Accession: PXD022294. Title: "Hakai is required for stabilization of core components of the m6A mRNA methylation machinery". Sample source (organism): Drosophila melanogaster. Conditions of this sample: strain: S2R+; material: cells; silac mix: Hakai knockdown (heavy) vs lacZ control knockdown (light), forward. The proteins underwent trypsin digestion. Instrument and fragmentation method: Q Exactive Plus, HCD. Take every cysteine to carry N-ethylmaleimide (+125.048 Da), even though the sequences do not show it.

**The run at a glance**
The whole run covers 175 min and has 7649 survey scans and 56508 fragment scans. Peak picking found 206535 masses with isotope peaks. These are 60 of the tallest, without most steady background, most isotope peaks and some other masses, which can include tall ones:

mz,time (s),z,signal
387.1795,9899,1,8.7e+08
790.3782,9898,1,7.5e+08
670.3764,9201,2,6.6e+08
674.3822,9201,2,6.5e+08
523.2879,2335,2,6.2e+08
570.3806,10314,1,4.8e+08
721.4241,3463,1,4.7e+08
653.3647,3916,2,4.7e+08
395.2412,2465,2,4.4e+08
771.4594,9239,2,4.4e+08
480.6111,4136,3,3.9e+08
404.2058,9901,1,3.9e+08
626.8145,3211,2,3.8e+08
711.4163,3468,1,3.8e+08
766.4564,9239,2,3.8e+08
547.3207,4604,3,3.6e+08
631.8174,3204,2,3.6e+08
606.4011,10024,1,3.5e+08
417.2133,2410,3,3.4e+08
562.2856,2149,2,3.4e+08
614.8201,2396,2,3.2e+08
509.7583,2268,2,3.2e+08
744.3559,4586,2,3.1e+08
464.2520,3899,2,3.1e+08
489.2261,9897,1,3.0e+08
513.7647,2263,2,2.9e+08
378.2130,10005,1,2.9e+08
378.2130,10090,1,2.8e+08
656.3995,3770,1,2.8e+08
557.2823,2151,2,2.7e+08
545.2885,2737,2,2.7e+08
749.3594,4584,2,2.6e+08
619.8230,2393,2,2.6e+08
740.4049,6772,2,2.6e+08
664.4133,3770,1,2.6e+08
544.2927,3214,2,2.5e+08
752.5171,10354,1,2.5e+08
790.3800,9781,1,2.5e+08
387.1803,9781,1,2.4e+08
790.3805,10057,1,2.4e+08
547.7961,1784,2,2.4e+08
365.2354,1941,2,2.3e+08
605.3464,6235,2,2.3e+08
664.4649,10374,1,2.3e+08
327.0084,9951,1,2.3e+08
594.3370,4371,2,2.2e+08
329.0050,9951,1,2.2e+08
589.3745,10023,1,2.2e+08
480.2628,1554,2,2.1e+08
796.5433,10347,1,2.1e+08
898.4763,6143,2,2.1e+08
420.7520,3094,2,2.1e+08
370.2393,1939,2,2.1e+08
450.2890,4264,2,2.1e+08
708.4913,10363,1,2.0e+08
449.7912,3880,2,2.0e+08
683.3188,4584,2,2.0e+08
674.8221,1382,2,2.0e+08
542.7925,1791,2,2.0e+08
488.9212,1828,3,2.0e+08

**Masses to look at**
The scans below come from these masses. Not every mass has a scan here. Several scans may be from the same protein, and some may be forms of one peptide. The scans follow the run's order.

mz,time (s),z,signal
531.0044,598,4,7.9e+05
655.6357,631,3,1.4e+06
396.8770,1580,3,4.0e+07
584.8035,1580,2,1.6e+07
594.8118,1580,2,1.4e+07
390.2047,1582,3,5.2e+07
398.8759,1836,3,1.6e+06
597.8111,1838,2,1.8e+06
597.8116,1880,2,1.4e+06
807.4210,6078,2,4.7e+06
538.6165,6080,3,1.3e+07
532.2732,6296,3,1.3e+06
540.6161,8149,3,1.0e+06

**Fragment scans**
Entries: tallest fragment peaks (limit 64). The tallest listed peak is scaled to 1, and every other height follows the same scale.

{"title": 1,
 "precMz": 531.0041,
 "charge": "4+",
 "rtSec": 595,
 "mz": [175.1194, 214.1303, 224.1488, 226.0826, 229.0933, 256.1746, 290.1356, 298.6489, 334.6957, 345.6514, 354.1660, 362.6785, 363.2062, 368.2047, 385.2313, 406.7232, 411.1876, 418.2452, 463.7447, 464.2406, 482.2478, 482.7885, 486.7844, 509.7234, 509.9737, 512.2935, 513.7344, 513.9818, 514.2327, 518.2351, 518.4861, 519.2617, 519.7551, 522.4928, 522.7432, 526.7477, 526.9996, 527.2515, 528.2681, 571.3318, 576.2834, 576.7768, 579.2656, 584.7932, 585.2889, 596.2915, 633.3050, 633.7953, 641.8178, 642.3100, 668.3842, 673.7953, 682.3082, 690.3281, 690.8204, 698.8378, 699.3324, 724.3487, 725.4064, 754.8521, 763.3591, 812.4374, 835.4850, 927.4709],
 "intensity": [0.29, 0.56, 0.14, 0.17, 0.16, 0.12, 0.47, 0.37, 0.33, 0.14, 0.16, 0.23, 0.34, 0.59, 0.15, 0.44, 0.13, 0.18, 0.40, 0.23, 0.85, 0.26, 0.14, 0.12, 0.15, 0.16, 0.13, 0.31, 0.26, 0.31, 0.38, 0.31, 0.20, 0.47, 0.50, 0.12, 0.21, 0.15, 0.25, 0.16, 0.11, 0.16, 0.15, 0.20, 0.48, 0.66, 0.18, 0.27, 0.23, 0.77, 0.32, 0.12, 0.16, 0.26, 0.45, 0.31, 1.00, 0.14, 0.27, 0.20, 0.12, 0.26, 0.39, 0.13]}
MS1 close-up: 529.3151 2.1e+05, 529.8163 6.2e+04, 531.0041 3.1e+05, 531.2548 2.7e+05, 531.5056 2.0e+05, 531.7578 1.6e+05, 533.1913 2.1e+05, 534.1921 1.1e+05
Matched peaks: 175.1194 = y1+, 214.1303 = b2+, 229.0933 = internal NN, 290.1356 = b6-NH3++, 298.6489 = b6++, 334.6957 = y6++, 354.1660 = b7-NH3++, 362.6785 = b7++, 363.2062 = y7++, 368.2047 = b4+, 406.7232 = y8++, 411.1876 = b8-NH3++, 464.2406 = y9++, 482.2478 = b5+, 519.2617 = y10-H2O++, 519.7551 = y10-NH3++, 526.7477 = parent-NH3++++, 526.9996 = parent-NH3++++ 13C, 527.2515 = parent-NH3++++ 13C2, 528.2681 = y10++, 571.3318 = y5+, 576.2834 = y11-H2O++, 576.7768 = y11-NH3++, 579.2656 = b6-NH3+, 585.2889 = y11++, 596.2915 = b6+, 633.3050 = y12-H2O++, 633.7953 = y12-NH3++, 642.3100 = y12++, 668.3842 = y6+, 690.3281 = y13-H2O++, 690.8204 = y13-NH3++, 699.3324 = y13++, 724.3487 = b7+, 725.4064 = y7+, 754.8521 = y14-NH3++, 763.3591 = y14++, 812.4374 = y8+, 927.4709 = y9+
Peptide matches:
  RGPGNNQNNNQN[+0.9840]SGPGPNKR (confidence 0.45)
  RGPGNNQNNNQ[+0.9840]NSGPGPNKR (confidence 0.35)
  RGPGNNQNNN[+0.9840]QNSGPGPNKR (confidence 0.10)
  RGPGNNQNN[+0.9840]NQNSGPGPNKR (confidence 0.05)
The fragments leave the site open.

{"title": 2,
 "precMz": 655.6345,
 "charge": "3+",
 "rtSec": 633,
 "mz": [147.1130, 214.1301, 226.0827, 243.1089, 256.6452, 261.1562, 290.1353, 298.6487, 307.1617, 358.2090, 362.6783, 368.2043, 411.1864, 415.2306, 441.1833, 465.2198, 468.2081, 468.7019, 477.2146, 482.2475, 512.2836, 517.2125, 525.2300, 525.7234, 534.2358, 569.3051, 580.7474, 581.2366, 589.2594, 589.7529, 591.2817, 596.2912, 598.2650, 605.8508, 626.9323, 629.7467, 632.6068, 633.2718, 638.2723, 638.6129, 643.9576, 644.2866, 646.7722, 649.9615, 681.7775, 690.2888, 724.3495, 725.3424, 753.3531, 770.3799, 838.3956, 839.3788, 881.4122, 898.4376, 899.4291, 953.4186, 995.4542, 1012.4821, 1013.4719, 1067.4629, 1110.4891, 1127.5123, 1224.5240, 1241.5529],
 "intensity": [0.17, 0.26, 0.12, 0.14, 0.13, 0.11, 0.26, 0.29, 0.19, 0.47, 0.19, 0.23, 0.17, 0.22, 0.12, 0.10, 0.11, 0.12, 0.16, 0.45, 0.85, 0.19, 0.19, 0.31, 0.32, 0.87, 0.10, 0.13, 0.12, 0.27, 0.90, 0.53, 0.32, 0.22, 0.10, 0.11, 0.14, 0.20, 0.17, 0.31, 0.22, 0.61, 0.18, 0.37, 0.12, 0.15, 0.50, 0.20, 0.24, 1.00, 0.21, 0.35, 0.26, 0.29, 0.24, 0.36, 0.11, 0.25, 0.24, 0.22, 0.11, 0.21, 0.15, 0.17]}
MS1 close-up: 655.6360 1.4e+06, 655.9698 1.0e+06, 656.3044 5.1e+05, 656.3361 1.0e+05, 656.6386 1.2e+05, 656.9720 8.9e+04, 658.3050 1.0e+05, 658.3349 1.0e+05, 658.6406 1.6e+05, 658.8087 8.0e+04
Matched peaks: 147.1130 = y1+, 214.1301 = b2+, 243.1089 = internal NQ, 256.6452 = y5++, 261.1562 = y2+, 290.1353 = b6-NH3++, 298.6487 = b6++, 358.2090 = y3+, 362.6783 = b7++, 368.2043 = b4+, 411.1864 = b8-NH3++, 415.2306 = y4+, 465.2198 = b5-NH3+, 468.2081 = b9-H2O++, 468.7019 = b9-NH3++, 477.2146 = b9++, 482.2475 = b5+, 512.2836 = y5+, 525.2300 = b10-H2O++, 525.7234 = b10-NH3++, 534.2358 = b10++, 569.3051 = y6+, 589.2594 = b11-H2O++, 589.7529 = b11-NH3++, 596.2912 = b6+, 598.2650 = b11++, 646.7722 = b12-NH3++, 649.9615 = parent-NH3+++, 690.2888 = b13-NH3++, 724.3495 = b7+, 753.3531 = y8-NH3+, 770.3799 = y8+, 838.3956 = b8+, 881.4122 = y9-NH3+, 898.4376 = y9+, 953.4186 = b9+, 995.4542 = y10-NH3+, 1012.4821 = y10+, 1067.4629 = b10+, 1110.4891 = y11-NH3+, 1127.5123 = y11+, 1224.5240 = y12-NH3+, 1241.5529 = y12+
Peptide matches:
  RGPGNNQNN[+0.9840]NQNSGPGPNK (confidence 0.90)
  RGPGNNQN[+0.9840]NNQNSGPGPNK (confidence 0.05)
The fragments leave the site open.

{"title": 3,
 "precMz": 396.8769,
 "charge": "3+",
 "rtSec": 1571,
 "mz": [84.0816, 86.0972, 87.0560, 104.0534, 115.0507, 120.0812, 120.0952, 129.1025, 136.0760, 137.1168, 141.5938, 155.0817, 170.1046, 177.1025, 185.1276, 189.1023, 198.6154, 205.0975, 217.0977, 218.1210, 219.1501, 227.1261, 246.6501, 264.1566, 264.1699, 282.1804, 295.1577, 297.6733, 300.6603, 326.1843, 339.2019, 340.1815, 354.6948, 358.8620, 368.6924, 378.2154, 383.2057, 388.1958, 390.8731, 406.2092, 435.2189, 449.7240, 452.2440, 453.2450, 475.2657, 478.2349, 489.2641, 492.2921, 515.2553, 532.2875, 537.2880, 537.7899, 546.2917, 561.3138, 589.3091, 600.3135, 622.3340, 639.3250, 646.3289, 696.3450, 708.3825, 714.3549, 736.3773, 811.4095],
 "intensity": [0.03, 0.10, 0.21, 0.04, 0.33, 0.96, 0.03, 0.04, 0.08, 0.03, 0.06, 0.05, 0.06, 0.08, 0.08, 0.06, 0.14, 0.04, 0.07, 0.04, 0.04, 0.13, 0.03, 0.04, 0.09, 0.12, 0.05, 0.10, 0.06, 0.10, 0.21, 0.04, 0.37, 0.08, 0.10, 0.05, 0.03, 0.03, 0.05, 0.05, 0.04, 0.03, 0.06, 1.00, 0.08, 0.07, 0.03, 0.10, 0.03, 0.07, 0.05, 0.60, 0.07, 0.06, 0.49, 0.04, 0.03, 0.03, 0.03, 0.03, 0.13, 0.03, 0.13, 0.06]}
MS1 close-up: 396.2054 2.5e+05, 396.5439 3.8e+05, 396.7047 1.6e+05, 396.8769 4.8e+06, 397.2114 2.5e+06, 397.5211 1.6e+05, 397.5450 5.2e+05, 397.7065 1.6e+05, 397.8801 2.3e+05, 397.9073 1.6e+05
Matched peaks: 87.0560 = a2+, 115.0507 = b2+, 120.0812 = immonium F, 141.5938 = y2++, 155.0817 = internal GP, 170.1046 = y3++, 177.1025 = internal GF-CO, 185.1276 = y1+, 198.6154 = y4++, 205.0975 = internal GF, 227.1261 = y5++, 264.1699 = y2-H2O+, 282.1804 = y2+, 295.1577 = b7++, 300.6603 = y6++, 339.2019 = y3+, 358.8620 = y11+++, 368.6924 = b8++, 378.2154 = b4+, 388.1958 = b9-H2O++, 390.8731 = parent-H2O+++, 406.2092 = y9++, 453.2450 = y5+, 475.2657 = b5+, 489.2641 = y10++, 515.2553 = b6-NH3+, 532.2875 = b6+, 537.7899 = y11++, 561.3138 = a7+, 589.3091 = b7+, 600.3135 = y6+, 622.3340 = internal PR[+10.0083]PGGF, 708.3825 = a8+, 714.3549 = y8+, 736.3773 = b8+, 811.4095 = y9+
Peptide matches:
  GGPR[+10.0083]PGGFGGGPR[+10.0083] (confidence 0.99)

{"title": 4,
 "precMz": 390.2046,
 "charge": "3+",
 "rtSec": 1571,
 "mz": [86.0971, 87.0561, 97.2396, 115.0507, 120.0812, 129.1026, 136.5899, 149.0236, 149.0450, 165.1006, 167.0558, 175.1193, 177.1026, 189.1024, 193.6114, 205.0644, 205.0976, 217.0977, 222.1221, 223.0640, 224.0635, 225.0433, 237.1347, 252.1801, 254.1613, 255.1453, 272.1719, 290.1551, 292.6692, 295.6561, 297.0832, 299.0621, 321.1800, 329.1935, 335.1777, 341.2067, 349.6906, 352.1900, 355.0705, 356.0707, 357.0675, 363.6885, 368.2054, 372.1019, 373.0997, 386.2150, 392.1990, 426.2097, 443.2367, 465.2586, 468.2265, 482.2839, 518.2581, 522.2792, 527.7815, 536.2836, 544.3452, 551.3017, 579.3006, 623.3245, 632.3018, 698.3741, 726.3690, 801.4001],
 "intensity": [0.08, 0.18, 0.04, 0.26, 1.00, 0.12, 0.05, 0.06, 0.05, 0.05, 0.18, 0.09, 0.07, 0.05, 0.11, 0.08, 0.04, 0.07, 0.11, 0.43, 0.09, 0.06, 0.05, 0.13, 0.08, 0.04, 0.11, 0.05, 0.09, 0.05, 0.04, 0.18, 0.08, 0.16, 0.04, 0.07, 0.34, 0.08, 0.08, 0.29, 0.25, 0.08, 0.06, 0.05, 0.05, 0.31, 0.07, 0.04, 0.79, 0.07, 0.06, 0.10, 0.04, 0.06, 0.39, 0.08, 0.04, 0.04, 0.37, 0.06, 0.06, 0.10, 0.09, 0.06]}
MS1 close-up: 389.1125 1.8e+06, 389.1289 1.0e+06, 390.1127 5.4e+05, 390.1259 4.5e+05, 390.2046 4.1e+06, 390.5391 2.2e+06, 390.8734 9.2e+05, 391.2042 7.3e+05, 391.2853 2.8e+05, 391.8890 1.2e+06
Compared with scan 3, this peptide measures about 20.02 Da lighter. Shared peaks include that scan's b2+. Moved by the same mass, divided by the ion's charge: scan 3's y11++ to 527.7815, y11+++ to 352.1900.
Matched peaks: 87.0561 = a2+, 115.0507 = b2+, 120.0812 = immonium F, 136.5899 = y2++, 165.1006 = y3++, 175.1193 = y1+, 177.1026 = internal GF-CO, 193.6114 = y4++, 205.0976 = internal GF, 222.1221 = y5++, 254.1613 = y2-H2O+, 255.1453 = y2-NH3+, 272.1719 = y2+, 290.1551 = b7++, 295.6561 = y6++, 329.1935 = y3+, 352.1900 = y11+++, 363.6885 = b8++, 368.2054 = b4+, 386.2150 = y4+, 392.1990 = b9++, 426.2097 = y5-NH3+, 443.2367 = y5+, 465.2586 = b5+, 522.2792 = b6+, 527.7815 = y11++, 551.3017 = a7+, 579.3006 = b7+, 698.3741 = a8+, 726.3690 = b8+, 801.4001 = y9+
Peptide matches:
  GGPRPGGFGGGPR (confidence 0.99)

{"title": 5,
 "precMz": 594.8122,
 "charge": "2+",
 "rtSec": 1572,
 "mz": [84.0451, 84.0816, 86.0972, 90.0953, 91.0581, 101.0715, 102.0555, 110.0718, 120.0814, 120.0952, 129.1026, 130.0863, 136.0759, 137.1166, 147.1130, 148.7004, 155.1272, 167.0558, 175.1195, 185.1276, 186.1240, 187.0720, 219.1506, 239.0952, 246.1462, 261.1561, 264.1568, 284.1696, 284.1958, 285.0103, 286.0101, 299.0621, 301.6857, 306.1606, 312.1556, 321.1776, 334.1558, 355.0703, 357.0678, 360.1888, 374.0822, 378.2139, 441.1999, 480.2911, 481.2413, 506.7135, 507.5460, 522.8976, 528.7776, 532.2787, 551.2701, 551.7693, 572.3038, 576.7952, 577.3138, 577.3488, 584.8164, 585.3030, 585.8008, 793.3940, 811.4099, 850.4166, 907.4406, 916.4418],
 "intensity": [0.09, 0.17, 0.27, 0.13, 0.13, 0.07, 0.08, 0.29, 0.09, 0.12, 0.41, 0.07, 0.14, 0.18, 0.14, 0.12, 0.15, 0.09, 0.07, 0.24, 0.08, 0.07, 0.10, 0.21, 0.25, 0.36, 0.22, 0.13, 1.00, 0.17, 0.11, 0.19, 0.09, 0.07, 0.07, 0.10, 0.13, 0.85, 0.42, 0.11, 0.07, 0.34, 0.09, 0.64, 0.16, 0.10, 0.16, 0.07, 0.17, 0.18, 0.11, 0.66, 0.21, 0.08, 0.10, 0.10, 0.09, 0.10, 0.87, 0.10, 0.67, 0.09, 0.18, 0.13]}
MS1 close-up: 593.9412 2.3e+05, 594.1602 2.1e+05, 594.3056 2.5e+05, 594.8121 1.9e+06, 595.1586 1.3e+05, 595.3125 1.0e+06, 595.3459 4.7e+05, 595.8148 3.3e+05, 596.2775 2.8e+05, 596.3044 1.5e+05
The same neutral mass as scan 3, in a different charge state and at about the same time. Shared peaks include that scan's b4+, b6+, y1+ and y9+.
Matched peaks: 120.0814 = immonium F, 185.1276 = y1+, 378.2139 = b4+, 532.2787 = b6+, 585.8008 = parent-H2O++, 793.3940 = b9+, 811.4099 = y9+, 850.4166 = b10+, 907.4406 = b11+
Peptide matches:
  GGPR[+10.0083]PGGFGGGPR[+10.0083] (confidence 0.99)

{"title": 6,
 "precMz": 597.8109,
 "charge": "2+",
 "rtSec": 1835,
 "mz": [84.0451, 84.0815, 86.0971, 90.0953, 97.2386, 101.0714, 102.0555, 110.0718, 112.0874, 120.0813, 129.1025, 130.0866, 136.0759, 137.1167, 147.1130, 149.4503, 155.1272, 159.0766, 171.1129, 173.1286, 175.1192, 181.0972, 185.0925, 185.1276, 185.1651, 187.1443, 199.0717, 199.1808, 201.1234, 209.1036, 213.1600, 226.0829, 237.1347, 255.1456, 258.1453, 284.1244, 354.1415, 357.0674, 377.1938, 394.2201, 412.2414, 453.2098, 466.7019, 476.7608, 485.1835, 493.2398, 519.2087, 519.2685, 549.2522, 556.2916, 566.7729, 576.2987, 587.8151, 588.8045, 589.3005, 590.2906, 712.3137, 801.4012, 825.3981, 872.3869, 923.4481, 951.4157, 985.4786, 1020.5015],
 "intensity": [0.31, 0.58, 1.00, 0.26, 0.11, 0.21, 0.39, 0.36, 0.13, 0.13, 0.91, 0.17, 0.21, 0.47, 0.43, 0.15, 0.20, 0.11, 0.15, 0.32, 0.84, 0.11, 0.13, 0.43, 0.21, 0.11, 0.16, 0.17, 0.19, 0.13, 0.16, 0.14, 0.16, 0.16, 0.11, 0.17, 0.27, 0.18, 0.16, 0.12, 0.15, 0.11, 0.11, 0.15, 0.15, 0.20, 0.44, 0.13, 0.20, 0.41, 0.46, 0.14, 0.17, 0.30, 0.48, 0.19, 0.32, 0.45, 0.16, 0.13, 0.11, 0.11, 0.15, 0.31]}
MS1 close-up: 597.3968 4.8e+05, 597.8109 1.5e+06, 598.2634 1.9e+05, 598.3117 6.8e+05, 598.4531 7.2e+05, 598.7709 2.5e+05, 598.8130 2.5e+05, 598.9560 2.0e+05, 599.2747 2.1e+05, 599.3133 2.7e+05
Matched peaks: 84.0451 = b1+, 112.0874 = immonium R-NH3, 120.0813 = immonium F, 175.1192 = y1+, 255.1456 = y2-NH3+, 377.1938 = b4-NH3+, 394.2201 = b4+, 519.2685 = y11-NH3++, 556.2916 = y12++, 588.8045 = parent-H2O++, 589.3005 = parent-NH3++, 801.4012 = y9+, 923.4481 = b11+, 1020.5015 = b12+
Peptide matches:
  [+26.0157]-GGPRPGGFGGGPR (confidence 0.35)

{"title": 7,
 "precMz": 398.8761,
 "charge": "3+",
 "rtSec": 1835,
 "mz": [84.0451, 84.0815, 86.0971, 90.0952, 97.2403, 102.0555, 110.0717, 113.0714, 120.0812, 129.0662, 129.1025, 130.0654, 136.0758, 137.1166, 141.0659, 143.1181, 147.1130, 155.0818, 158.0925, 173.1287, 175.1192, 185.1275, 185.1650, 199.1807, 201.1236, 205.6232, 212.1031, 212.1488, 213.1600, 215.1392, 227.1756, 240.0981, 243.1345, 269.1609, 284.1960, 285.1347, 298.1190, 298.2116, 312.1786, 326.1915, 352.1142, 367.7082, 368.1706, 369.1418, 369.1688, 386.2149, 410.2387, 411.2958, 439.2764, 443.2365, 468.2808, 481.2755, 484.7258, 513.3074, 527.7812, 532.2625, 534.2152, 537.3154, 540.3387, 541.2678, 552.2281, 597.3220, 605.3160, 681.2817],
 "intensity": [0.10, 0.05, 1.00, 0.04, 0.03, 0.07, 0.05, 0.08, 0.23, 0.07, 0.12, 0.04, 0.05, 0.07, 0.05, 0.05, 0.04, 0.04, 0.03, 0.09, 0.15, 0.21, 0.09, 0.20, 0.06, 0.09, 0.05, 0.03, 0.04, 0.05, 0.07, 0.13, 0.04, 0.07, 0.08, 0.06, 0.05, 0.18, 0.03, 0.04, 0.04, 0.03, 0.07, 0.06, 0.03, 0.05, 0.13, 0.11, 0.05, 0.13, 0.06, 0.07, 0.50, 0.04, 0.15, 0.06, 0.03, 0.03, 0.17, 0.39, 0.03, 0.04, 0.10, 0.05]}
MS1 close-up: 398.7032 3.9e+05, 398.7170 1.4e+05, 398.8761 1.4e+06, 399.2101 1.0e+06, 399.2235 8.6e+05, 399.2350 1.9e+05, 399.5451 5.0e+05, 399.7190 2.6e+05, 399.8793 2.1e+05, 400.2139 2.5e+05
Against scan 4, the neutral mass is about 26.01 Da heavier. Shared peaks include that scan's y1+, y4+, y5+ and y11++. Moved by the same mass: scan 4's b2+ to 141.0659, b7+ to 605.3160.
Matched peaks: 84.0451 = b1+, 113.0714 = a2+, 120.0812 = immonium F, 141.0659 = b2+, 158.0925 = y1-NH3+, 175.1192 = y1+, 386.2149 = y4+, 443.2365 = y5+, 527.7812 = y11++, 605.3160 = b7+
Peptide matches:
  [+26.0157]-GGPRPGGFGGGPR (confidence 0.70)

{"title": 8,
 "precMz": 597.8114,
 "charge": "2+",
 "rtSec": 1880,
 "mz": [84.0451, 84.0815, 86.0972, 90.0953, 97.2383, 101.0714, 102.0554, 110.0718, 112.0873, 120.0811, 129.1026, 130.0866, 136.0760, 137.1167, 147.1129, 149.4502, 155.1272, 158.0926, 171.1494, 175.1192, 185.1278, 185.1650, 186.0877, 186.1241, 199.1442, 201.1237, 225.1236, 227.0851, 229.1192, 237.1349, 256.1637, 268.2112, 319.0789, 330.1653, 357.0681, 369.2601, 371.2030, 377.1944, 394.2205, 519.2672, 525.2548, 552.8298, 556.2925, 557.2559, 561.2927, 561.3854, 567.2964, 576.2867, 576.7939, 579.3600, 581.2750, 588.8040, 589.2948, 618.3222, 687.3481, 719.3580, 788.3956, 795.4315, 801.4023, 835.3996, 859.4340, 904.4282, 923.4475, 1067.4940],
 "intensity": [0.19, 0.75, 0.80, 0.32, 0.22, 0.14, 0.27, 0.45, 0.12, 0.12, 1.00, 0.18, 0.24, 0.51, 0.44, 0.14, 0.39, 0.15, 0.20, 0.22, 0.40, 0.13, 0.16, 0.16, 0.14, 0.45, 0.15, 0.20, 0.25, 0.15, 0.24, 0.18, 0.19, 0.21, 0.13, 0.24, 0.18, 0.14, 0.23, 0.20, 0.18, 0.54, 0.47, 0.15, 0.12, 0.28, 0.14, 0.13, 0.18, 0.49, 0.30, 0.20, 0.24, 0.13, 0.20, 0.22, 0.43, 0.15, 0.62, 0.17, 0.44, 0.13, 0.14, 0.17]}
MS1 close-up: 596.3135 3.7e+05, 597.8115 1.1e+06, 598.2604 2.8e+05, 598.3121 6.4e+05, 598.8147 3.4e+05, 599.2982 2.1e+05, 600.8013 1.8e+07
Matched peaks: 84.0451 = b1+, 112.0873 = immonium R-NH3, 120.0811 = immonium F, 158.0926 = y1-NH3+, 175.1192 = y1+, 377.1944 = b4-NH3+, 394.2205 = b4+, 519.2672 = y11-NH3++, 556.2925 = y12++, 588.8040 = parent-H2O++, 589.2948 = parent-NH3++, 801.4023 = y9+, 923.4475 = b11+
Peptide matches:
  [+26.0157]-GGPRPGGFGGGPR (confidence 0.35)

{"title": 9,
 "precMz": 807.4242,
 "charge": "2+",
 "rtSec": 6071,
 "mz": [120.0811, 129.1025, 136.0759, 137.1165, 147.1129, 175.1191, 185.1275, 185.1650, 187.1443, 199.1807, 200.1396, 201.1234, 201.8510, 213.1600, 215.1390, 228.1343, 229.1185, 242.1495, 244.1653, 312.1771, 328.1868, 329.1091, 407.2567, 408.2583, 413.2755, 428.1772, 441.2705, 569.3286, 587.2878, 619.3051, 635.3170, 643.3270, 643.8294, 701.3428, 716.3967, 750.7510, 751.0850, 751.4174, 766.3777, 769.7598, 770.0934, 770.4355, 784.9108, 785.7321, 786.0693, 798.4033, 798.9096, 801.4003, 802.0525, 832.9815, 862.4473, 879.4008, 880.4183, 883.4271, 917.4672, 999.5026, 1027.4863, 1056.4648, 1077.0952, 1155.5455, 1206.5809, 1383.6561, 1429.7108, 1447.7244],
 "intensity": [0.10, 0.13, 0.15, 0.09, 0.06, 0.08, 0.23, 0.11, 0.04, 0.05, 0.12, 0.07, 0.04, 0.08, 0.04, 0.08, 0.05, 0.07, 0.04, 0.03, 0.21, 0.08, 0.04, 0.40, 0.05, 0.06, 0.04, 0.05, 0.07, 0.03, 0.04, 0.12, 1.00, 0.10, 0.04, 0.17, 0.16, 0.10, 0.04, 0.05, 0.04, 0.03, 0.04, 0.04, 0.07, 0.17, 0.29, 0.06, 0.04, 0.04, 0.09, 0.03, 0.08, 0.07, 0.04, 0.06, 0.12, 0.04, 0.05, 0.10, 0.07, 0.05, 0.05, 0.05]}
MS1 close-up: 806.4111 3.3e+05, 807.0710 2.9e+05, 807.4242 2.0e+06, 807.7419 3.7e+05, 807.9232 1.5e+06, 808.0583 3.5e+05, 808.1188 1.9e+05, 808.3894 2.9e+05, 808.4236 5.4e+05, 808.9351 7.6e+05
Matched peaks: 120.0811 = immonium F, 185.1275 = y1+, 185.1650 = a2+, 201.1234 = internal LD-CO, 213.1600 = b2+, 229.1185 = internal LD, 242.1495 = internal IQ, 328.1868 = b3+, 408.2583 = y3+, 413.2755 = a4+, 441.2705 = b4+, 569.3286 = b5+, 587.2878 = y9++, 635.3170 = y10-NH3++, 643.8294 = y10++, 701.3428 = y11++, 716.3967 = b6+, 798.9096 = parent-NH3++, 1206.5809 = b10+, 1383.6561 = y11-H2O+, 1429.7108 = b12+
Peptide matches:
  VLDIQFNFNDGR[+10.0083]R[+10.0083] (confidence 0.99)

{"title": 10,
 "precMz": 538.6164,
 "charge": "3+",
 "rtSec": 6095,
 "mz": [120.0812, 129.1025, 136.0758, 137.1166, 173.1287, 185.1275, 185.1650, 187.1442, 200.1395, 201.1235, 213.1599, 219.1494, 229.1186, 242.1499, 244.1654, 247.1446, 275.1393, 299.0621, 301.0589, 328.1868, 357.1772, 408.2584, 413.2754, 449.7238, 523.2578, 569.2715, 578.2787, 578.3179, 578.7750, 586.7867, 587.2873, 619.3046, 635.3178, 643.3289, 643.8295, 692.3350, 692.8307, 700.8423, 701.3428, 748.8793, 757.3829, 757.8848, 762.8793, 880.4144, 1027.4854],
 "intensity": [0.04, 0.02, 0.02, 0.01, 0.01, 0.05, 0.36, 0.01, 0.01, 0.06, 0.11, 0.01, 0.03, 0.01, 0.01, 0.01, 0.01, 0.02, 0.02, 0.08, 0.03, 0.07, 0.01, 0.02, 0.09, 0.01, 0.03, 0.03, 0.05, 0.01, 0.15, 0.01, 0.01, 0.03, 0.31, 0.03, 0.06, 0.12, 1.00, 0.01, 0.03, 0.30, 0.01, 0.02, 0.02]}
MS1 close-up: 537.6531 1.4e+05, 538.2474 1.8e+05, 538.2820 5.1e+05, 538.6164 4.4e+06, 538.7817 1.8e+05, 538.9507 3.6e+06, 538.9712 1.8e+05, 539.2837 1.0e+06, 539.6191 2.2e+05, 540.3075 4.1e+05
Same neutral mass as scan 9, in a different charge state and at about the same time. Recurring here: scan 9's b2+, b3+, y1+, y3+, y9++, y10++ and y11++.
Matched peaks: 120.0812 = immonium F, 185.1275 = y1+, 185.1650 = a2+, 201.1235 = internal LD-CO, 213.1599 = b2+, 229.1186 = internal LD, 242.1499 = internal IQ, 328.1868 = b3+, 357.1772 = internal DIQ, 408.2584 = y3+, 449.7238 = y7++, 523.2578 = y8++, 578.2787 = y9-H2O++, 578.7750 = y9-NH3++, 587.2873 = y9++, 635.3178 = y10-NH3++, 643.8295 = y10++, 692.3350 = y11-H2O++, 692.8307 = y11-NH3++, 701.3428 = y11++, 748.8793 = y12-H2O++, 757.8848 = y12++
Peptide matches:
  VLDIQFNFNDGR[+10.0083]R[+10.0083] (confidence 0.99)

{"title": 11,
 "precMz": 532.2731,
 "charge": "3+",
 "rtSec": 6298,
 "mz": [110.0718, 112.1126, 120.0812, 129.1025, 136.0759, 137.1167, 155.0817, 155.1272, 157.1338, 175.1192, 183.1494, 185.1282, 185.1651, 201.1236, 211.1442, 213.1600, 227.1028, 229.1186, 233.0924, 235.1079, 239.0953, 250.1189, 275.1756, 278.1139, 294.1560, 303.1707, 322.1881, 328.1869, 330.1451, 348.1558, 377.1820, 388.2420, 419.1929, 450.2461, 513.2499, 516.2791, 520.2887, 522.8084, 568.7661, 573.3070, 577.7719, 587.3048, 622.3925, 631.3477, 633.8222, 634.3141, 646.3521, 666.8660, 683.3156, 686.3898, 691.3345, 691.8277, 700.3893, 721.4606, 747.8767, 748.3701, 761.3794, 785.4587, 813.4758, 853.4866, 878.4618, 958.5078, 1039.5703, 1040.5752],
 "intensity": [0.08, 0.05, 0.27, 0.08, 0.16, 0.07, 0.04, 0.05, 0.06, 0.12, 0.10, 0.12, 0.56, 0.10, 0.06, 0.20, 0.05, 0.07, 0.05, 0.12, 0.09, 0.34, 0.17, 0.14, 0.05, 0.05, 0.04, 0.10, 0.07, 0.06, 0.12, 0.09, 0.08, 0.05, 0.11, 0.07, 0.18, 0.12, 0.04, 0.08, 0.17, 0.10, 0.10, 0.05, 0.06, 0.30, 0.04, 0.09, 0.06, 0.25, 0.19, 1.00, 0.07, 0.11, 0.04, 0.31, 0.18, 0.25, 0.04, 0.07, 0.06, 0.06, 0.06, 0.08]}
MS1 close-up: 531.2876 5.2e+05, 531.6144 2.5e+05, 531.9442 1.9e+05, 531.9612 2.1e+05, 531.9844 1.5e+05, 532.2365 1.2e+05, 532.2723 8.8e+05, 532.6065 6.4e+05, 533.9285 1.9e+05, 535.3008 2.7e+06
Relative to scan 10, the neutral mass is about 19.03 Da lighter. Recurring here: scan 10's b2+ and b3+. Shifted by that mass, divided by the ion's charge: that scan's y9++ to 577.7719, y10++ to 634.3141, y11++ to 691.8277, y12++ to 748.3701.
Matched peaks: 120.0812 = immonium F, 175.1192 = y1+, 185.1651 = a2+, 201.1236 = internal LD-CO, 213.1600 = b2+, 229.1186 = internal LD, 328.1869 = b3+, 388.2420 = y3+, 513.2499 = y8++, 568.7661 = y9-H2O++, 577.7719 = y9++, 634.3141 = y10++, 683.3156 = y11-NH3++, 691.8277 = y11++, 748.3701 = y12++
Peptide matches:
  VLDIQ[+0.9840]FNFNDGRR (confidence 0.90)

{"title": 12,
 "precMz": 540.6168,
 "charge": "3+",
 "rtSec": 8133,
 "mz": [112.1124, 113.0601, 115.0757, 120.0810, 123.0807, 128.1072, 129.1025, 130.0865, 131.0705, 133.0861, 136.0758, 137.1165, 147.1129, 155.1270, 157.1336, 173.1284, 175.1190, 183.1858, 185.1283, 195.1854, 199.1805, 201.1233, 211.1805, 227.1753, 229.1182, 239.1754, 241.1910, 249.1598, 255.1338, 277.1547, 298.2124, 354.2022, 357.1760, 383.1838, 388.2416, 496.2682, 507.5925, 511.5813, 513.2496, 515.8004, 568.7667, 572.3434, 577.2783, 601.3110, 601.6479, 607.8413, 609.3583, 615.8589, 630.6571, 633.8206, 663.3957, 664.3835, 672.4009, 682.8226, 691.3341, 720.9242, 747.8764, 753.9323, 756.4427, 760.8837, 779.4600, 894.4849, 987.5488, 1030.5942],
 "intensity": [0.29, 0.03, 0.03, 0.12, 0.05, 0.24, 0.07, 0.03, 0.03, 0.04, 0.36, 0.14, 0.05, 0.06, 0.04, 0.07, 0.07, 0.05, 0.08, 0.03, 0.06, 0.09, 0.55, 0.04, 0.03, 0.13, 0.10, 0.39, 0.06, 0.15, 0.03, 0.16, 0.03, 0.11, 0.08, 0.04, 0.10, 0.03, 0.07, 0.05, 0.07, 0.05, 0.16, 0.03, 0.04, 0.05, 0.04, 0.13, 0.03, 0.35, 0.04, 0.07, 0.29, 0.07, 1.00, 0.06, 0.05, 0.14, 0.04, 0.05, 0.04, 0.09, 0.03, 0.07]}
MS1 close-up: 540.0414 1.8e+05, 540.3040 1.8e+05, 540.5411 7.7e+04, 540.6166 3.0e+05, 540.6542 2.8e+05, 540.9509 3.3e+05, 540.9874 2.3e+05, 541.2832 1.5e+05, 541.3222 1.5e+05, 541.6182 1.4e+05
Compared with scan 11, the neutral mass is about 25.03 Da heavier. The peaks in common include that scan's y1+, y3+ and y8++.
Matched peaks: 120.0810 = immonium F, 175.1190 = y1+, 201.1233 = internal LD-CO, 211.1805 = a2+, 229.1182 = internal LD, 239.1754 = b2+, 354.2022 = b3+, 357.1760 = internal DIQ, 388.2416 = y3+, 513.2496 = y8++, 568.7667 = y9-NH3++, 577.2783 = y9++, 633.8206 = y10++, 682.8226 = y11-NH3++, 691.3341 = y11++, 747.8764 = y12++
Peptide matches:
  [+26.0157]-VLDIQFNFNDGRR (confidence 0.55)

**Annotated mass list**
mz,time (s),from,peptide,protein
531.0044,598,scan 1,RGPGNNQNNNQN[+0.9840]SGPGPNKR (site uncertain),vig
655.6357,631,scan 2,RGPGNNQNN[+0.9840]NQNSGPGPNK (site uncertain),vig
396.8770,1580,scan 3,GGPR[+10.0083]PGGFGGGPR[+10.0083],vig
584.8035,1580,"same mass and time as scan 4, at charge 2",GGPRPGGFGGGPR,vig
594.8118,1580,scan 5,GGPR[+10.0083]PGGFGGGPR[+10.0083],vig
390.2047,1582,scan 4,GGPRPGGFGGGPR,vig
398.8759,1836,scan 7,[+26.0157]-GGPRPGGFGGGPR (uncertain),"vig, if the peptide is right"
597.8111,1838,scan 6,[+26.0157]-GGPRPGGFGGGPR (only a guess),"vig, if the peptide is right"
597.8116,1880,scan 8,[+26.0157]-GGPRPGGFGGGPR (only a guess),"vig, if the peptide is right"
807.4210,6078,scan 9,VLDIQFNFNDGR[+10.0083]R[+10.0083],vig
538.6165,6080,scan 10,VLDIQFNFNDGR[+10.0083]R[+10.0083],vig
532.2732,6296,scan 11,VLDIQ[+0.9840]FNFNDGRR,vig
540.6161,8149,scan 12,[+26.0157]-VLDIQFNFNDGRR (uncertain),"vig, if the peptide is right"

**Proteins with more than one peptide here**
- Scans 1, 2, 3, 4, 5, 9, 10 and 11: 4 peptides of LD07162p (vig, Q9V426). These scans cover residues 363-375, 388-400 and 450-469 of its 490 residues. Scans 6, 7, 8 and 12 may belong here too.